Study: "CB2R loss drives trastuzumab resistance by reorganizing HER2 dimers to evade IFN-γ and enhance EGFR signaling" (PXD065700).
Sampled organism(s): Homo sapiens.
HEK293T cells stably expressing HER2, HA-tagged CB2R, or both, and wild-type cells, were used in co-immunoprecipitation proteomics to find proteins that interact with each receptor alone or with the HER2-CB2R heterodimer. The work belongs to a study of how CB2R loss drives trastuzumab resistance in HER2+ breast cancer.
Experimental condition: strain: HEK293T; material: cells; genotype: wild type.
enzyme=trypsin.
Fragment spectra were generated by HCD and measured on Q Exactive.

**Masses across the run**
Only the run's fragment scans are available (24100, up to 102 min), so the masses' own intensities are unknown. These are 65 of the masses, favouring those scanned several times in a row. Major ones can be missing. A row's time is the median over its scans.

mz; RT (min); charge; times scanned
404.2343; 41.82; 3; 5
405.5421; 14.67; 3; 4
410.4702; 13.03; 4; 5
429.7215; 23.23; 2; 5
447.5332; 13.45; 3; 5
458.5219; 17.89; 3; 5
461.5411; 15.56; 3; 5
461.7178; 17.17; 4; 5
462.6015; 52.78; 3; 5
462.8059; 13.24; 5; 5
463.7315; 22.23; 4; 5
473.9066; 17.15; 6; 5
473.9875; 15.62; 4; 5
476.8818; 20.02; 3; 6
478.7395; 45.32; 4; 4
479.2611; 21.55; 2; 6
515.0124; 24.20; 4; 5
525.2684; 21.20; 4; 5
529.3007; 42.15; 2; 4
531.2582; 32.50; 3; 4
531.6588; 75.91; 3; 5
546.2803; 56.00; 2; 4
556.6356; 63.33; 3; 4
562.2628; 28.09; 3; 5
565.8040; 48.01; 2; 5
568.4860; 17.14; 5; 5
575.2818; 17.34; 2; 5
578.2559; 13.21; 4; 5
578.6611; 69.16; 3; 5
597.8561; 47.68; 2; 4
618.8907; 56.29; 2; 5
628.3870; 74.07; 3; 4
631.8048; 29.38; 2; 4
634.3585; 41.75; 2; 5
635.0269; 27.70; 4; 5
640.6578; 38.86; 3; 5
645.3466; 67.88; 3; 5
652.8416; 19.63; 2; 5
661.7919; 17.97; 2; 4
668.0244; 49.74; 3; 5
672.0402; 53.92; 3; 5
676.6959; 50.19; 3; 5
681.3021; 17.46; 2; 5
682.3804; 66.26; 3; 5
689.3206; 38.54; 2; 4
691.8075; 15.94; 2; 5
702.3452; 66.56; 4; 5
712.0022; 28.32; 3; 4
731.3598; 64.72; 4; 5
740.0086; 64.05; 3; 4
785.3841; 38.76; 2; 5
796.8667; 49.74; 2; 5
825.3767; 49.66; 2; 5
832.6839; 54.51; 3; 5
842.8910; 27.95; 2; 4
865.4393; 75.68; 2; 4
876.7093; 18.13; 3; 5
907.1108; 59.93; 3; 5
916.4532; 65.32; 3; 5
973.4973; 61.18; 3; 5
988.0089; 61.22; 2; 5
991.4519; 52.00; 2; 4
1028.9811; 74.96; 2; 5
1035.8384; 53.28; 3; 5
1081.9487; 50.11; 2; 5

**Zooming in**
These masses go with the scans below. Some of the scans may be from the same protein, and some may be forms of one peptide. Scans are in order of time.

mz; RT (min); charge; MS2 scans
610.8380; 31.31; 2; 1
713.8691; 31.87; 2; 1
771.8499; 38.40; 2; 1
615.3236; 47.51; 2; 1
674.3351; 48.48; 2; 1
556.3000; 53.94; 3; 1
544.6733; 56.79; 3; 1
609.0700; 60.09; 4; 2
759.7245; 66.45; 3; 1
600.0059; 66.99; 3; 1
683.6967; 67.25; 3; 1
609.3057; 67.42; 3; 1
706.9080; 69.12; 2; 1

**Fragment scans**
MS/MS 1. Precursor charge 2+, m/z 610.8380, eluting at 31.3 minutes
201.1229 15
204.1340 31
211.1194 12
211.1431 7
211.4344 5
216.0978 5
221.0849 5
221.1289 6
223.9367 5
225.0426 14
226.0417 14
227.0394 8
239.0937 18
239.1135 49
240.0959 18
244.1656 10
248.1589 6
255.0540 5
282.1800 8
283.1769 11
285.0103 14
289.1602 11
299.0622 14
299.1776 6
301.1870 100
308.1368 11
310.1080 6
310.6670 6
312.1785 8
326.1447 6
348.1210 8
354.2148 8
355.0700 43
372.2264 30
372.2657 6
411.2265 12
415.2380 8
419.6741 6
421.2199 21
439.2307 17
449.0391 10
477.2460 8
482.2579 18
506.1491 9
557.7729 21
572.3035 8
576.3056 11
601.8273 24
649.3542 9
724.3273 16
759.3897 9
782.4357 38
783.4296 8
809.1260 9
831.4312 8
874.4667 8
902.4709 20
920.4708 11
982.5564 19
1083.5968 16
Assigned peaks: {"y2": 204.13, "y3": 301.19, "y4": 372.23, "y6": 572.30, "y8": 782.44, "y10": 982.56, "y11": 1083.60, "b2": 239.11, "b3": 326.14, "b4": 439.23, "b6": 649.35, "b9": 920.47, "y3-H2O": 283.18, "y4-H2O": 354.21, "b3-H2O": 308.14, "b4-H2O": 421.22, "b8-H2O": 831.43, "b9-H2O": 902.47, "a2": 211.12, "p-H2O++": 601.83, "int(SL)": 201.12, "int(LP)": 211.14, "int(PIA)": 282.18, "int(PIAE)": 411.23, "int(PIAEA)": 482.26}
Peptide candidates:
1) HTSLPIAEAPGK (0.99)
Protein: Protein transport protein Sec24C (SEC24C, P53992)

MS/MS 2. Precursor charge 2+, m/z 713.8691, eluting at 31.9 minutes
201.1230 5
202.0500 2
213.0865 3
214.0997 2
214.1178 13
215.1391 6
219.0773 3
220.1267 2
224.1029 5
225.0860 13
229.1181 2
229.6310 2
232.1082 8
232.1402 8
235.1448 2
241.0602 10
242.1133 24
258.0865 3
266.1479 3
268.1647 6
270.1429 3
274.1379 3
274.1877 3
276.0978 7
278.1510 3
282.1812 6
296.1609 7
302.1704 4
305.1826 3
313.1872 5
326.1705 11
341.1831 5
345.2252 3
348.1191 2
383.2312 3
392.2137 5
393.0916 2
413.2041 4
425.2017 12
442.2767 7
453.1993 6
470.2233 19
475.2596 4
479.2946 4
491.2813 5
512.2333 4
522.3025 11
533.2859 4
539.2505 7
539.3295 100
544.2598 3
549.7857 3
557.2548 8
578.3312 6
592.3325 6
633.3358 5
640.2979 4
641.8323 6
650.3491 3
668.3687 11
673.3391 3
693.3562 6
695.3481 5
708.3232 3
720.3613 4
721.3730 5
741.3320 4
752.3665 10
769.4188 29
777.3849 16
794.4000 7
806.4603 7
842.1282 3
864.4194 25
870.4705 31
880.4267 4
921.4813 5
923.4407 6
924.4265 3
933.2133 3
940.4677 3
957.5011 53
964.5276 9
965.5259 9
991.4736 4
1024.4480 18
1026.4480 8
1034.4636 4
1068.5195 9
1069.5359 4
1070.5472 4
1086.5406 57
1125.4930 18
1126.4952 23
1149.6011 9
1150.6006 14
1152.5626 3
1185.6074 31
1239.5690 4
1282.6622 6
Assigned peaks: {"y2": 274.19, "y3": 345.23, "y4": 442.28, "y5": 539.33, "y6": 668.37, "y7": 769.42, "y8": 870.47, "y9": 957.50, "y10": 1086.54, "y11": 1185.61, "y12": 1282.66, "y12++": 641.83, "b2": 242.11, "b3": 341.18, "b4": 470.22, "b5": 557.25, "y5-NH3": 522.30, "y9-NH3": 940.47, "y10-H2O": 1068.52, "b2-H2O": 224.10, "b5-H2O": 539.25, "b6-H2O": 640.30, "b7-H2O": 741.33, "a2": 214.12, "a3": 313.19, "int(VE-CO)": 201.12, "int(VE)": 229.12, "int(PPA)": 266.15, "int(PAV)": 268.16, "int(PVE)": 326.17, "int(PVES)": 413.20, "int(TEPP)": 425.20}
Peptide candidates:
1) (cam)-SPVESTTEPPAVR (0.85)
2) something unlisted (0.15)
Protein: Protein transport protein Sec24C (SEC24C, P53992)

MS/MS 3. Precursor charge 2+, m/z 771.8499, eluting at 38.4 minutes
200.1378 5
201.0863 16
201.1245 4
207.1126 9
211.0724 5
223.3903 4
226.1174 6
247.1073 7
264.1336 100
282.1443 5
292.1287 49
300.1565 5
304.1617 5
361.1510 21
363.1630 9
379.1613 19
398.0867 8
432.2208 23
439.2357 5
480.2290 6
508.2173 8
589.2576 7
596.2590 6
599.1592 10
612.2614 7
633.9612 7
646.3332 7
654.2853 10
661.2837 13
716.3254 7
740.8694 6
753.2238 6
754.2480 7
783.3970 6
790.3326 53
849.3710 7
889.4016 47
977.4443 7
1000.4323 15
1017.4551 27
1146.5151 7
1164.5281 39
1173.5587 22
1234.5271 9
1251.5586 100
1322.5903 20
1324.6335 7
Assigned peaks: {"y2": 304.16, "y3": 432.22, "y5": 661.28, "y6": 790.33, "y7": 889.40, "y8": 1017.46, "y9": 1164.53, "y10": 1251.56, "y11": 1322.59, "b2": 292.13, "b3": 379.16, "b5": 654.29, "y8-NH3": 1000.43, "y9-H2O": 1146.52, "y10-NH3": 1234.53, "b3-H2O": 361.15, "b4-H2O": 508.22, "a2": 264.13, "int(SFQ)": 363.16}
Peptide candidates:
1) (cam)-YASFQVENDQER (0.85)
2) something unlisted (0.15)
Protein: Protein transport protein Sec24C (SEC24C, P53992)

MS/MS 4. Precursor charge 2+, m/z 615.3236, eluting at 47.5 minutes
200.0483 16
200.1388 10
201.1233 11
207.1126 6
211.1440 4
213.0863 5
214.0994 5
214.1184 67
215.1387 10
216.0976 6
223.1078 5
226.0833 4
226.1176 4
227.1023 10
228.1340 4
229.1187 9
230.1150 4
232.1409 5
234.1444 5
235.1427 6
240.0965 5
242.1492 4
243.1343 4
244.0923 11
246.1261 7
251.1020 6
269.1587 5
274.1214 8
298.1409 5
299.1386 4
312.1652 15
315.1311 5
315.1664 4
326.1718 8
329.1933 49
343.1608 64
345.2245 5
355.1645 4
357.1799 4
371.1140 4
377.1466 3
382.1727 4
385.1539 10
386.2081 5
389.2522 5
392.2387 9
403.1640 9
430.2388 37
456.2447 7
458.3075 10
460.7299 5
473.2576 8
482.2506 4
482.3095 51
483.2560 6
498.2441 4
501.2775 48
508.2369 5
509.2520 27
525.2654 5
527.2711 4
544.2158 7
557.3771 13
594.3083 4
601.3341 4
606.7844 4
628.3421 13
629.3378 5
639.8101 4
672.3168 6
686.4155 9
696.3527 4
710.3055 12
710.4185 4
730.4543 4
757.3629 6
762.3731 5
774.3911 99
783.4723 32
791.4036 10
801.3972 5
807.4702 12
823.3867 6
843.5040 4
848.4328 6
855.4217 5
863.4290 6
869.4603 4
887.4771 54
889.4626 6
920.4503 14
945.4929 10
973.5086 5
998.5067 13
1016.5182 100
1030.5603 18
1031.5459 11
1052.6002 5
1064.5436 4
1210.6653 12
Assigned peaks: {"y2": 232.14, "y3": 329.19, "y4": 430.24, "y5": 501.28, "y7": 774.39, "y8": 887.48, "y9": 1016.52, "b2": 214.12, "b3": 343.16, "b4": 456.24, "y3-NH3": 312.17, "y7-NH3": 757.36, "y8-H2O": 869.46, "a3": 315.17, "int(VE-CO)": 201.12, "int(EI-CO)": 215.14, "int(VE)": 229.12, "int(EI)": 243.13, "int(IC(cam)-CO)": 246.13, "int(IC(cam))": 274.12, "int(EIC(cam)-H2O)": 385.15, "int(EIC(cam))": 403.16}
Peptide candidates:
1) (cam)-GVEIC(cam)IATPGR (0.75)
2) something unlisted (0.25)
Protein: Probable ATP-dependent RNA helicase DDX5 (DDX5, P17844) (or a close relative), if the peptide is right

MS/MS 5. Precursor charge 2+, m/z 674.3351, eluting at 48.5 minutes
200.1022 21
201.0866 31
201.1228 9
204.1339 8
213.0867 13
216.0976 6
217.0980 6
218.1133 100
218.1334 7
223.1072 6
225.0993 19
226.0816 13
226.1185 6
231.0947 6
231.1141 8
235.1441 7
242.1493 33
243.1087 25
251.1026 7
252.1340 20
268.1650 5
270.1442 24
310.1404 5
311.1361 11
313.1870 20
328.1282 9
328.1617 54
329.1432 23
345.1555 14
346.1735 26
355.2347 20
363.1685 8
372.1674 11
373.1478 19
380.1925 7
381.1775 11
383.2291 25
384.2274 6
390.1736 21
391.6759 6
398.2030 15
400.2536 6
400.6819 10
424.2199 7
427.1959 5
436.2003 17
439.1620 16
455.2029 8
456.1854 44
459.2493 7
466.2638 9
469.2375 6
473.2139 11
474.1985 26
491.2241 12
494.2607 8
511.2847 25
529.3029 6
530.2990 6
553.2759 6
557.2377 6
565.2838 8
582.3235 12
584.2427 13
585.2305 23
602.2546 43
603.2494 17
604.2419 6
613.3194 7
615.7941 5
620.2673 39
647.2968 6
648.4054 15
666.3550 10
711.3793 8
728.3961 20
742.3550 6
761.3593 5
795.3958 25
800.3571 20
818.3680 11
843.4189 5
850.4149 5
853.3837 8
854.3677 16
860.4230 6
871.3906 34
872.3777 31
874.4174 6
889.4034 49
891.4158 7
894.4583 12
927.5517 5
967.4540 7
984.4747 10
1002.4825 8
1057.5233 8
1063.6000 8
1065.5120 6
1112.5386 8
Assigned peaks: {"y2": 218.11, "y3": 346.17, "y4": 459.25, "y5": 530.30, "y7": 728.40, "b2": 243.11, "b3": 390.17, "b4": 491.22, "b5": 620.27, "b7": 818.37, "b8": 889.40, "b9": 1002.48, "y2-H2O": 200.10, "y2-NH3": 201.09, "y3-H2O": 328.16, "y3-NH3": 329.14, "y6-H2O": 613.32, "b2-H2O": 225.10, "b2-NH3": 226.08, "b3-H2O": 372.17, "b3-NH3": 373.15, "b4-H2O": 473.21, "b4-NH3": 474.20, "b5-H2O": 602.25, "b5-NH3": 603.25, "b7-H2O": 800.36, "b8-H2O": 871.39, "b8-NH3": 872.38, "b9-H2O": 984.47, "b10-H2O": 1112.54, "int(IQ)": 242.15, "int(PTA-H2O)": 252.13, "int(PTA)": 270.14, "int(AIQ)": 313.19, "int(NFT-H2O)": 345.16, "int(NFT)": 363.17, "int(PTAI)": 383.23, "int(PTAIQ)": 511.28, "int(PTAIQA)": 582.32}
Peptide candidates:
1) QNFTEPTAIQAQ (0.99)
Protein: Probable ATP-dependent RNA helicase DDX5 (DDX5, P17844)

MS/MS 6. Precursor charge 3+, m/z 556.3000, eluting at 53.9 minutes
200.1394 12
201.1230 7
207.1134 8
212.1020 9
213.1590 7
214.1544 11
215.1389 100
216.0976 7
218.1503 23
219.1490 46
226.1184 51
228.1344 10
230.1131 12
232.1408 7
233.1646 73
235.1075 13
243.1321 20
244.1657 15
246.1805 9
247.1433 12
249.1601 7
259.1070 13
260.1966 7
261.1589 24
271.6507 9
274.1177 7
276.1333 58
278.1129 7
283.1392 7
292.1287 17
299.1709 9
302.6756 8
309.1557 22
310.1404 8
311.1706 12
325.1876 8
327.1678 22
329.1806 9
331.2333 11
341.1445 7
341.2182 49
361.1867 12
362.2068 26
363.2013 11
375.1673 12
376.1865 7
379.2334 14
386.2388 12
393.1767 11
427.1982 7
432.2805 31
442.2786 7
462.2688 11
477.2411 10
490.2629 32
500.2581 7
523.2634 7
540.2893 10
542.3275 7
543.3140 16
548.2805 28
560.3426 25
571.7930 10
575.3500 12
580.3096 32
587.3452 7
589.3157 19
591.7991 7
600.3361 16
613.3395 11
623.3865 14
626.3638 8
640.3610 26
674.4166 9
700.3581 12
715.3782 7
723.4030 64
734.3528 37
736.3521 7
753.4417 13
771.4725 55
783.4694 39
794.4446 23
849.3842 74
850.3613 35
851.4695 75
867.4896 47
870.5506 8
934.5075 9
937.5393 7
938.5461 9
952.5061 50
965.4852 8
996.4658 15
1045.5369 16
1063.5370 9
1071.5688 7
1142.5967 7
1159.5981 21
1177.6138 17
Assigned peaks: {"y2": 218.15, "y3": 331.23, "y4": 432.28, "y5": 560.34, "y6": 723.40, "y7": 794.44, "y8": 851.47, "y9": 952.51, "y11": 1177.61, "y11++": 589.32, "b2": 215.14, "b3": 362.21, "b4": 490.26, "b6": 715.38, "y2-H2O": 200.14, "y2-NH3": 201.12, "y5-H2O": 542.33, "y5-NH3": 543.31, "y9-H2O": 934.51, "y10-NH3": 1063.54, "y11-H2O": 1159.60, "y11-H2O++": 580.31, "a4": 462.27, "int(TGA-H2O)": 212.10, "int(TGA)": 230.11, "int(GAY)": 292.13, "int(PQT-H2O)": 309.16, "int(PQT)": 327.17, "int(YQT-H2O)": 375.17, "int(YQT)": 393.18}
Peptide candidates:
1) TLFQPQTGAYQTLAK (0.99)
Protein: Protein transport protein Sec24C (SEC24C, P53992)

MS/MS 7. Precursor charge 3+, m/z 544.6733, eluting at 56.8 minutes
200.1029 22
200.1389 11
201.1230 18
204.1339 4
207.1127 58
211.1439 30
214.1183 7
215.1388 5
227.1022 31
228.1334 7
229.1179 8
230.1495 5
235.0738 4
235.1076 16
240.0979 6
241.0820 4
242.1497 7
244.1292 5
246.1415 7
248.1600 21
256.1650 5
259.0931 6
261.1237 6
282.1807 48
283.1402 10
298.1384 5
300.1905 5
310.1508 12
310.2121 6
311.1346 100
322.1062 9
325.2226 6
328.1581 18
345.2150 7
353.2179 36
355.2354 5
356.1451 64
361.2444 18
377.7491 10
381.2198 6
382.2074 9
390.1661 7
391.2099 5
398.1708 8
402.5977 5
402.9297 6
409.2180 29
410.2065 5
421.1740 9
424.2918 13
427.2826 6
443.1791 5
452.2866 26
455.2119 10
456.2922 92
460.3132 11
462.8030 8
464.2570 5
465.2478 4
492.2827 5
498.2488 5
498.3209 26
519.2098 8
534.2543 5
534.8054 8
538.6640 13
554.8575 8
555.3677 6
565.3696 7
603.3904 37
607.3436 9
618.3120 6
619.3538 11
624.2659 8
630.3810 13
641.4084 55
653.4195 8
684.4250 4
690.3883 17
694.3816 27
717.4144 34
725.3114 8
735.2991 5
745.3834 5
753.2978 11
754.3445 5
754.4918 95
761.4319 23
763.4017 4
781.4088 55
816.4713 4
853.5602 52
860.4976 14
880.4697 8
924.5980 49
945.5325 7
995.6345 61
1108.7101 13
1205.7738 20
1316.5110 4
Assigned peaks: {"y4": 456.29, "y5": 641.41, "y6": 754.49, "y6++": 377.75, "y7": 853.56, "y7++": 427.28, "y8": 924.60, "y8++": 462.80, "y9": 995.63, "y9++": 498.32, "y10": 1108.71, "y10++": 554.86, "y11": 1205.77, "y11++": 603.39, "b2": 200.10, "b3": 328.16, "b3-H2O": 310.15, "b3-NH3": 311.13, "b4-H2O": 409.22, "b4-NH3": 410.21, "b6-H2O": 619.35, "b7-H2O": 690.39, "b8-H2O": 761.43, "b9-H2O": 860.50, "p-H2O+++": 538.66, "int(QV-CO)": 200.14, "int(PL)": 211.14, "int(QV)": 228.13, "int(AAV)": 242.15, "int(LAA)": 256.17, "int(PLA)": 282.18, "int(VPL)": 310.21, "int(PLAA)": 353.22, "int(LAAV)": 355.24, "int(PLAAV)": 452.29, "int(PLAAVI)": 565.37}
Peptide candidates:
1) QAQVPLAAVIK(cam)PLAR (0.90)
Protein: Protein transport protein Sec24C (SEC24C, P53992)

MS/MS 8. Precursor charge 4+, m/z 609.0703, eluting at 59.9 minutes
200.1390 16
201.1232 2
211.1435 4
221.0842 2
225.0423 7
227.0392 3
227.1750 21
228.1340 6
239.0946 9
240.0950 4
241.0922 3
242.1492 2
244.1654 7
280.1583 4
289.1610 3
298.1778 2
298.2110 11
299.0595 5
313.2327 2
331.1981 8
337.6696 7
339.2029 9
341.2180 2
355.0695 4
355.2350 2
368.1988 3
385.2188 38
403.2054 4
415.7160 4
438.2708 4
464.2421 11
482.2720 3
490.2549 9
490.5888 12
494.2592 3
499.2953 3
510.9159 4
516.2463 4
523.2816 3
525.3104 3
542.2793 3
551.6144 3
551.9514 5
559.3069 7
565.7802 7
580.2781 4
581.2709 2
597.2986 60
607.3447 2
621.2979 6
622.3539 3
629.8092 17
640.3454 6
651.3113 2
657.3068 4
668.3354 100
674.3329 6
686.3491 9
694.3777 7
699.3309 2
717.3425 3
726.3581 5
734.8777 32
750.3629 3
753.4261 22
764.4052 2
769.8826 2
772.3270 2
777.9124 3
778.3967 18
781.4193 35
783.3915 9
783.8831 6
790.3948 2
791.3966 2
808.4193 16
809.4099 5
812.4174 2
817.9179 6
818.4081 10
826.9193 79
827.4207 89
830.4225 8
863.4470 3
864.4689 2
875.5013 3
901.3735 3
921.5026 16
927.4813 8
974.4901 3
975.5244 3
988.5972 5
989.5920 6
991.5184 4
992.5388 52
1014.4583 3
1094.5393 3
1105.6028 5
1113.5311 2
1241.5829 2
Assigned peaks: {"y2": 289.16, "y3": 403.21, "y4": 559.31, "y4++": 280.16, "y5": 674.33, "y5++": 337.67, "y8++": 516.25, "y9++": 565.78, "y10++": 629.81, "y11++": 686.35, "y12++": 734.88, "y12+++": 490.25, "y13++": 778.40, "y14++": 826.92, "y14+++": 551.61, "b3": 385.22, "b4": 482.27, "b5": 597.30, "b6": 668.34, "b7": 781.42, "y4-NH3": 542.28, "y5-NH3": 657.31, "y6-NH3": 772.33, "y7-NH3": 901.37, "y8-NH3": 1014.46, "y9-NH3": 1113.53, "y10-NH3": 1241.58, "y10-NH3++": 621.30, "y12-NH3++": 726.36, "y13-NH3++": 769.88, "y14-H2O++": 817.92, "y14-NH3++": 818.41, "b6-NH3": 651.31, "a7": 753.43, "int(QV-CO)": 200.14, "int(IP)": 211.14, "int(QV)": 228.13, "int(IQ)": 242.15, "int(IPS)": 298.18, "int(PIQ)": 339.20, "int(IQV)": 341.22, "int(PIQV)": 438.27, "int(PDAIP)": 494.26, "int(PSPIQV)": 622.35, "y12+++ isotope": 490.59, "y14+++ isotope": 551.95, "y14++ isotope": 827.42}
Peptide candidates:
1) RLDPDAIPSPIQVIEDDRNNR (0.99)
Protein: Protein transport protein Sec24C (SEC24C, P53992)

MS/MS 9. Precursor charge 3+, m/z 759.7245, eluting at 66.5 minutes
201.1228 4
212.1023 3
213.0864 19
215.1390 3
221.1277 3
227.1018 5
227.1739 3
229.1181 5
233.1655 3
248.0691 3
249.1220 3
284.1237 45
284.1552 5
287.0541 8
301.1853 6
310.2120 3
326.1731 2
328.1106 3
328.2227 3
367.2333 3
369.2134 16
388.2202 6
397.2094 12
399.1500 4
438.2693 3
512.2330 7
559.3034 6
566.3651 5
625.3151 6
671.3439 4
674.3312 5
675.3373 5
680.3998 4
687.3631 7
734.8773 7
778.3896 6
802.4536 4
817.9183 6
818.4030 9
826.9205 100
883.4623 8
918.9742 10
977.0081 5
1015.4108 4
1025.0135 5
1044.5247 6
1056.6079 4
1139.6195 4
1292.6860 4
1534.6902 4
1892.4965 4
Against scan 8, the neutral mass is about 156.10 Da lighter. Shared peaks include scan 8's y4, y5, y12++, y13++ and y14++. Shifted by that mass: scan 8's b3 to 229.12 (b2 here), b4 to 326.17 (b3 here), b6 to 512.23 (b5 here), b7 to 625.32 (b6 here).
Assigned peaks: {"y4": 559.30, "y5": 674.33, "y12++": 734.88, "y13++": 778.39, "y14++": 826.92, "y15++": 883.46, "y16++": 918.97, "y18++": 1025.01, "b2": 229.12, "b3": 326.17, "b5": 512.23, "b6": 625.32, "y14-H2O++": 817.92, "y14-NH3++": 818.40, "a2": 201.12, "int(DP)": 213.09, "int(PDA)": 284.12, "int(DPD)": 328.11, "int(AIPS)": 369.21, "int(PDAI)": 397.21, "int(DPDA)": 399.15, "int(PIQV)": 438.27, "int(PIQVIE)": 680.40}
Peptide candidates:
1) LDPDAIPSPIQVIEDDRNNR (0.90)
Protein: Protein transport protein Sec24C (SEC24C, P53992)

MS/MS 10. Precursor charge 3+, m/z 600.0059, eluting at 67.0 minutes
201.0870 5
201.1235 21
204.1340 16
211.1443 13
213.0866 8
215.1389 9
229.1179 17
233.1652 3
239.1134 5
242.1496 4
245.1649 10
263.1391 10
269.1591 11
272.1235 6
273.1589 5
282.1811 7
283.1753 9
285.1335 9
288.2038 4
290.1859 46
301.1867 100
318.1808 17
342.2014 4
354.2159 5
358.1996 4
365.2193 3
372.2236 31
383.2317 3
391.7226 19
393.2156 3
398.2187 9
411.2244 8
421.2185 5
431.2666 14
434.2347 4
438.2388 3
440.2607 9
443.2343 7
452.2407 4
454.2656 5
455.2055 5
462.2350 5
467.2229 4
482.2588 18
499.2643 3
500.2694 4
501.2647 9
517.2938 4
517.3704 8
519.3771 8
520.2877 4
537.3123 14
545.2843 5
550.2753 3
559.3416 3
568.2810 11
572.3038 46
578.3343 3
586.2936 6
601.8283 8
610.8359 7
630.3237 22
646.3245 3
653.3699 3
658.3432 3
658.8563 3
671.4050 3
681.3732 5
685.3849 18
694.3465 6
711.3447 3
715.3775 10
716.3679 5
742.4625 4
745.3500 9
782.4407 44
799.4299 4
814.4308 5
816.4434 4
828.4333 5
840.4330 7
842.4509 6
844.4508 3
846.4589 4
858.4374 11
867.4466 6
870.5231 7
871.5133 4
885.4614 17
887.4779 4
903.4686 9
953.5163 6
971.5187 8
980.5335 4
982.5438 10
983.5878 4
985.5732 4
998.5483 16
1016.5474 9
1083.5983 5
Compared with scan 1, the neutral mass is about 577.33 Da heavier. Shared peaks include that scan's y2, y3, y4, y6, y8, y10 and y11. Moved by the same mass: scan 1's b2 to 816.44 (b6 here), b3 to 903.47 (b7 here), b4 to 1016.55 (b8 here).
Assigned peaks: {"y2": 204.13, "y3": 301.19, "y4": 372.22, "y5": 501.26, "y6": 572.30, "y7": 685.38, "y8": 782.44, "y8++": 391.72, "y10": 982.54, "y11": 1083.60, "y12++": 610.84, "y15++": 814.43, "b2": 318.18, "b3": 431.27, "b4": 578.33, "b5++": 358.20, "b6": 816.44, "b7": 903.47, "b7++": 452.24, "b8": 1016.55, "y3-H2O": 283.18, "y4-H2O": 354.22, "y12-H2O++": 601.83, "b7-H2O": 885.46, "b7-H2O++": 443.23, "b8-H2O": 998.55, "a2": 290.19, "int(AE)": 201.09, "int(SL)": 201.12, "int(LP)": 211.14, "int(HT)": 239.11, "int(AEA)": 272.12, "int(PIA)": 282.18, "int(FH)": 285.13, "int(LFH)": 398.22, "int(PIAE)": 411.22, "int(PIAEA)": 482.26, "int(LFHT)": 499.26, "int(FLFH)": 545.28}
Peptide candidates:
1) (cam)-LFLFHTSLPIAEAPGK (0.90)
Protein: Protein transport protein Sec24C (SEC24C, P53992)

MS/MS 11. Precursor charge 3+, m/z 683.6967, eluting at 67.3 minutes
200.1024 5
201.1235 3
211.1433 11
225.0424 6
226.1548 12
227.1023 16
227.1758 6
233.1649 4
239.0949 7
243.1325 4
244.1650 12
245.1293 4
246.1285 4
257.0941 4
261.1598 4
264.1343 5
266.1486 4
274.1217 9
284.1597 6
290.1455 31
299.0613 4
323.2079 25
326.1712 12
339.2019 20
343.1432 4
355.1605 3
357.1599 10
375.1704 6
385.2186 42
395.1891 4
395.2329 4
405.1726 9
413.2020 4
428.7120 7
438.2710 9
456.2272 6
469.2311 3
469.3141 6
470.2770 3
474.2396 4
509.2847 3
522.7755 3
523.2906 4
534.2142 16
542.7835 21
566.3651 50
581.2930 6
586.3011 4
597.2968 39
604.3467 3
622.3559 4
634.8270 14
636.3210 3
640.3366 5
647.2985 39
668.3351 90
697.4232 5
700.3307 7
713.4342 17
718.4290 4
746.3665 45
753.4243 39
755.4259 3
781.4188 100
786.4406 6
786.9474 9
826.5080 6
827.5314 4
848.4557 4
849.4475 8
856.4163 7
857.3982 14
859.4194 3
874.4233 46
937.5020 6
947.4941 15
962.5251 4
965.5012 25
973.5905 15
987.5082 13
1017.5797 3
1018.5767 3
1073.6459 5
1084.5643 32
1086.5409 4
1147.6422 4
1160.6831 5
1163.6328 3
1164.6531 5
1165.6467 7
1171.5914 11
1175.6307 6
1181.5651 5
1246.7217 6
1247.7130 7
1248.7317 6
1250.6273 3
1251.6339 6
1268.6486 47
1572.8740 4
Compared with scan 8, this peptide measures about 384.18 Da lighter. Shared peaks include that scan's b3, b5, b6 and b7. Shifted by that mass, divided by the ion's charge: scan 8's y5 to 290.15 (y2 here), y12++ to 542.78 (y9++ here), y13++ to 586.30 (y10++ here), y14++ to 634.83 (y11++ here).
Assigned peaks: {"y2": 290.15, "y3": 405.17, "y4": 534.21, "y5": 647.30, "y6": 746.37, "y7": 874.42, "y8": 987.51, "y9": 1084.56, "y9++": 542.78, "y10": 1171.59, "y10++": 586.30, "y11": 1268.65, "y11++": 634.83, "b3": 385.22, "b5": 597.30, "b6": 668.34, "b7": 781.42, "b9": 965.50, "b11": 1175.63, "y7-H2O": 856.42, "y7-NH3": 857.40, "y7-H2O++": 428.71, "y11-H2O": 1250.63, "b9-H2O": 947.49, "b10-H2O++": 522.78, "a6": 640.34, "a7": 753.42, "a9": 937.50, "a11": 1147.64, "int(IP)": 211.14, "int(IE)": 243.13, "int(LDP)": 326.17, "int(PIQ)": 339.20, "int(PIQV)": 438.27, "int(PSPIQ)": 523.29, "int(PDAIPS)": 581.29, "int(PSPIQV)": 622.36}
Peptide candidates:
1) RLDPDAIPSPIQVIEDDR (0.99)
Protein: Protein transport protein Sec24C (SEC24C, P53992)

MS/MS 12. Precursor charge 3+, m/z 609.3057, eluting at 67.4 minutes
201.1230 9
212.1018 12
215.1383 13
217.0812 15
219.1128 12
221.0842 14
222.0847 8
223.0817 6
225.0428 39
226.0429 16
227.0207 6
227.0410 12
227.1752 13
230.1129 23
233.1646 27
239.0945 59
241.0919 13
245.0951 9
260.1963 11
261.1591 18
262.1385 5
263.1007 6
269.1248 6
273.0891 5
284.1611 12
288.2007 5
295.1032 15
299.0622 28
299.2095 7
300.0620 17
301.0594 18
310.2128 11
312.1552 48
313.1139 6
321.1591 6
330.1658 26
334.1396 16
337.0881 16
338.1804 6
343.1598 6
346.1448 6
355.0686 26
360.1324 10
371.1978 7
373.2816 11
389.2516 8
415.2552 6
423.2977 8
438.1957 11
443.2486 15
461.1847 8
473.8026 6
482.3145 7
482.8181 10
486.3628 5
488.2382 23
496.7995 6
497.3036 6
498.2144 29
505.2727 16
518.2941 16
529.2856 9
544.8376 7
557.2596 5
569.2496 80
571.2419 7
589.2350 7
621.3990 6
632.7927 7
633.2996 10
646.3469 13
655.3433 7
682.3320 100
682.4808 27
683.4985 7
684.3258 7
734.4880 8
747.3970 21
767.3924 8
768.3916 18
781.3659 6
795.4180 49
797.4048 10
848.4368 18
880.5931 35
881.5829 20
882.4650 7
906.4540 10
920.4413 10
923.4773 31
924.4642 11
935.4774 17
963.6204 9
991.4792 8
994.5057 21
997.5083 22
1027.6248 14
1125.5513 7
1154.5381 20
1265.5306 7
Assigned peaks: {"y2": 338.18, "y3": 498.21, "y4": 569.25, "y5": 682.33, "y6": 795.42, "y7": 923.48, "y8": 994.51, "y9": 1154.54, "b2": 217.08, "b3": 330.17, "b4": 443.25, "y2-NH3": 321.16, "y7-NH3": 906.45, "y10-NH3++": 633.30, "b3-H2O": 312.16, "a4": 415.26, "int(QC(cam)A)": 360.13}
Peptide candidates:
1) DTLITQC(cam)AQILAC(cam)YR (0.99)
Protein: Protein transport protein Sec24C (SEC24C, P53992)

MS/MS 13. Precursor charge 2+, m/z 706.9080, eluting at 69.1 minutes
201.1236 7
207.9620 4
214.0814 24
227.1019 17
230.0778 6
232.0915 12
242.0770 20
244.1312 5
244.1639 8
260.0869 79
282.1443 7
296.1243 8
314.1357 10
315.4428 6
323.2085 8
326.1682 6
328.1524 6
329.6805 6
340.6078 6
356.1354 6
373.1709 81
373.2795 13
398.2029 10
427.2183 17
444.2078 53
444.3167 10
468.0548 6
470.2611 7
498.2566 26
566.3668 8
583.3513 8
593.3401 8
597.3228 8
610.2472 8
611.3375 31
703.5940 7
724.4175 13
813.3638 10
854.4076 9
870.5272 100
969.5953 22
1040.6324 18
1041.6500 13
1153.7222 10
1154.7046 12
Assigned peaks: {"y3": 373.28, "y4": 444.32, "y8": 870.53, "y9": 969.60, "y10": 1040.63, "y11": 1153.72, "b2": 260.09, "b3": 373.17, "b4": 444.21, "b2-H2O": 242.08, "a2": 232.09, "int(PSE-H2O)": 296.12, "int(PSE)": 314.14, "int(PSEL)": 427.22, "int(PSELA)": 498.26, "int(PSELAL)": 611.34}
Peptide candidates:
1) (cam)-SDLAVPSELALLK (0.75)
2) something unlisted (0.25)
Protein: Galectin-3-binding protein (LGALS3BP, Q08380), if the peptide is right

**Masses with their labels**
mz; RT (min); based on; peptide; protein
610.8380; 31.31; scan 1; HTSLPIAEAPGK; SEC24C
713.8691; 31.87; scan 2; (cam)-SPVESTTEPPAVR; SEC24C
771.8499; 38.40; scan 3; (cam)-YASFQVENDQER; SEC24C
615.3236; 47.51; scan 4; (cam)-GVEIC(cam)IATPGR (uncertain); DDX5 (or a close relative), if the peptide is right
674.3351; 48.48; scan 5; QNFTEPTAIQAQ; DDX5
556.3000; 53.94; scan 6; TLFQPQTGAYQTLAK; SEC24C
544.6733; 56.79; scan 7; QAQVPLAAVIK(cam)PLAR; SEC24C
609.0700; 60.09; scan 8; RLDPDAIPSPIQVIEDDRNNR; SEC24C
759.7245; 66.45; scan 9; LDPDAIPSPIQVIEDDRNNR; SEC24C
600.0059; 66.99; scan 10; (cam)-LFLFHTSLPIAEAPGK; SEC24C
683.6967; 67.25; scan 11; RLDPDAIPSPIQVIEDDR; SEC24C
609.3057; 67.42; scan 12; DTLITQC(cam)AQILAC(cam)YR; SEC24C
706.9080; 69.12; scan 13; (cam)-SDLAVPSELALLK (uncertain); LGALS3BP, if the peptide is right

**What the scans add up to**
- Scans 1, 2, 3, 6, 7, 8, 9, 10, 11 and 12: 10 peptides of Protein transport protein Sec24C (SEC24C, P53992). These scans cover residues 320-340, 390-404, 639-654, 671-685, 723-734, 869-883 and 957-969 of its 1094 residues.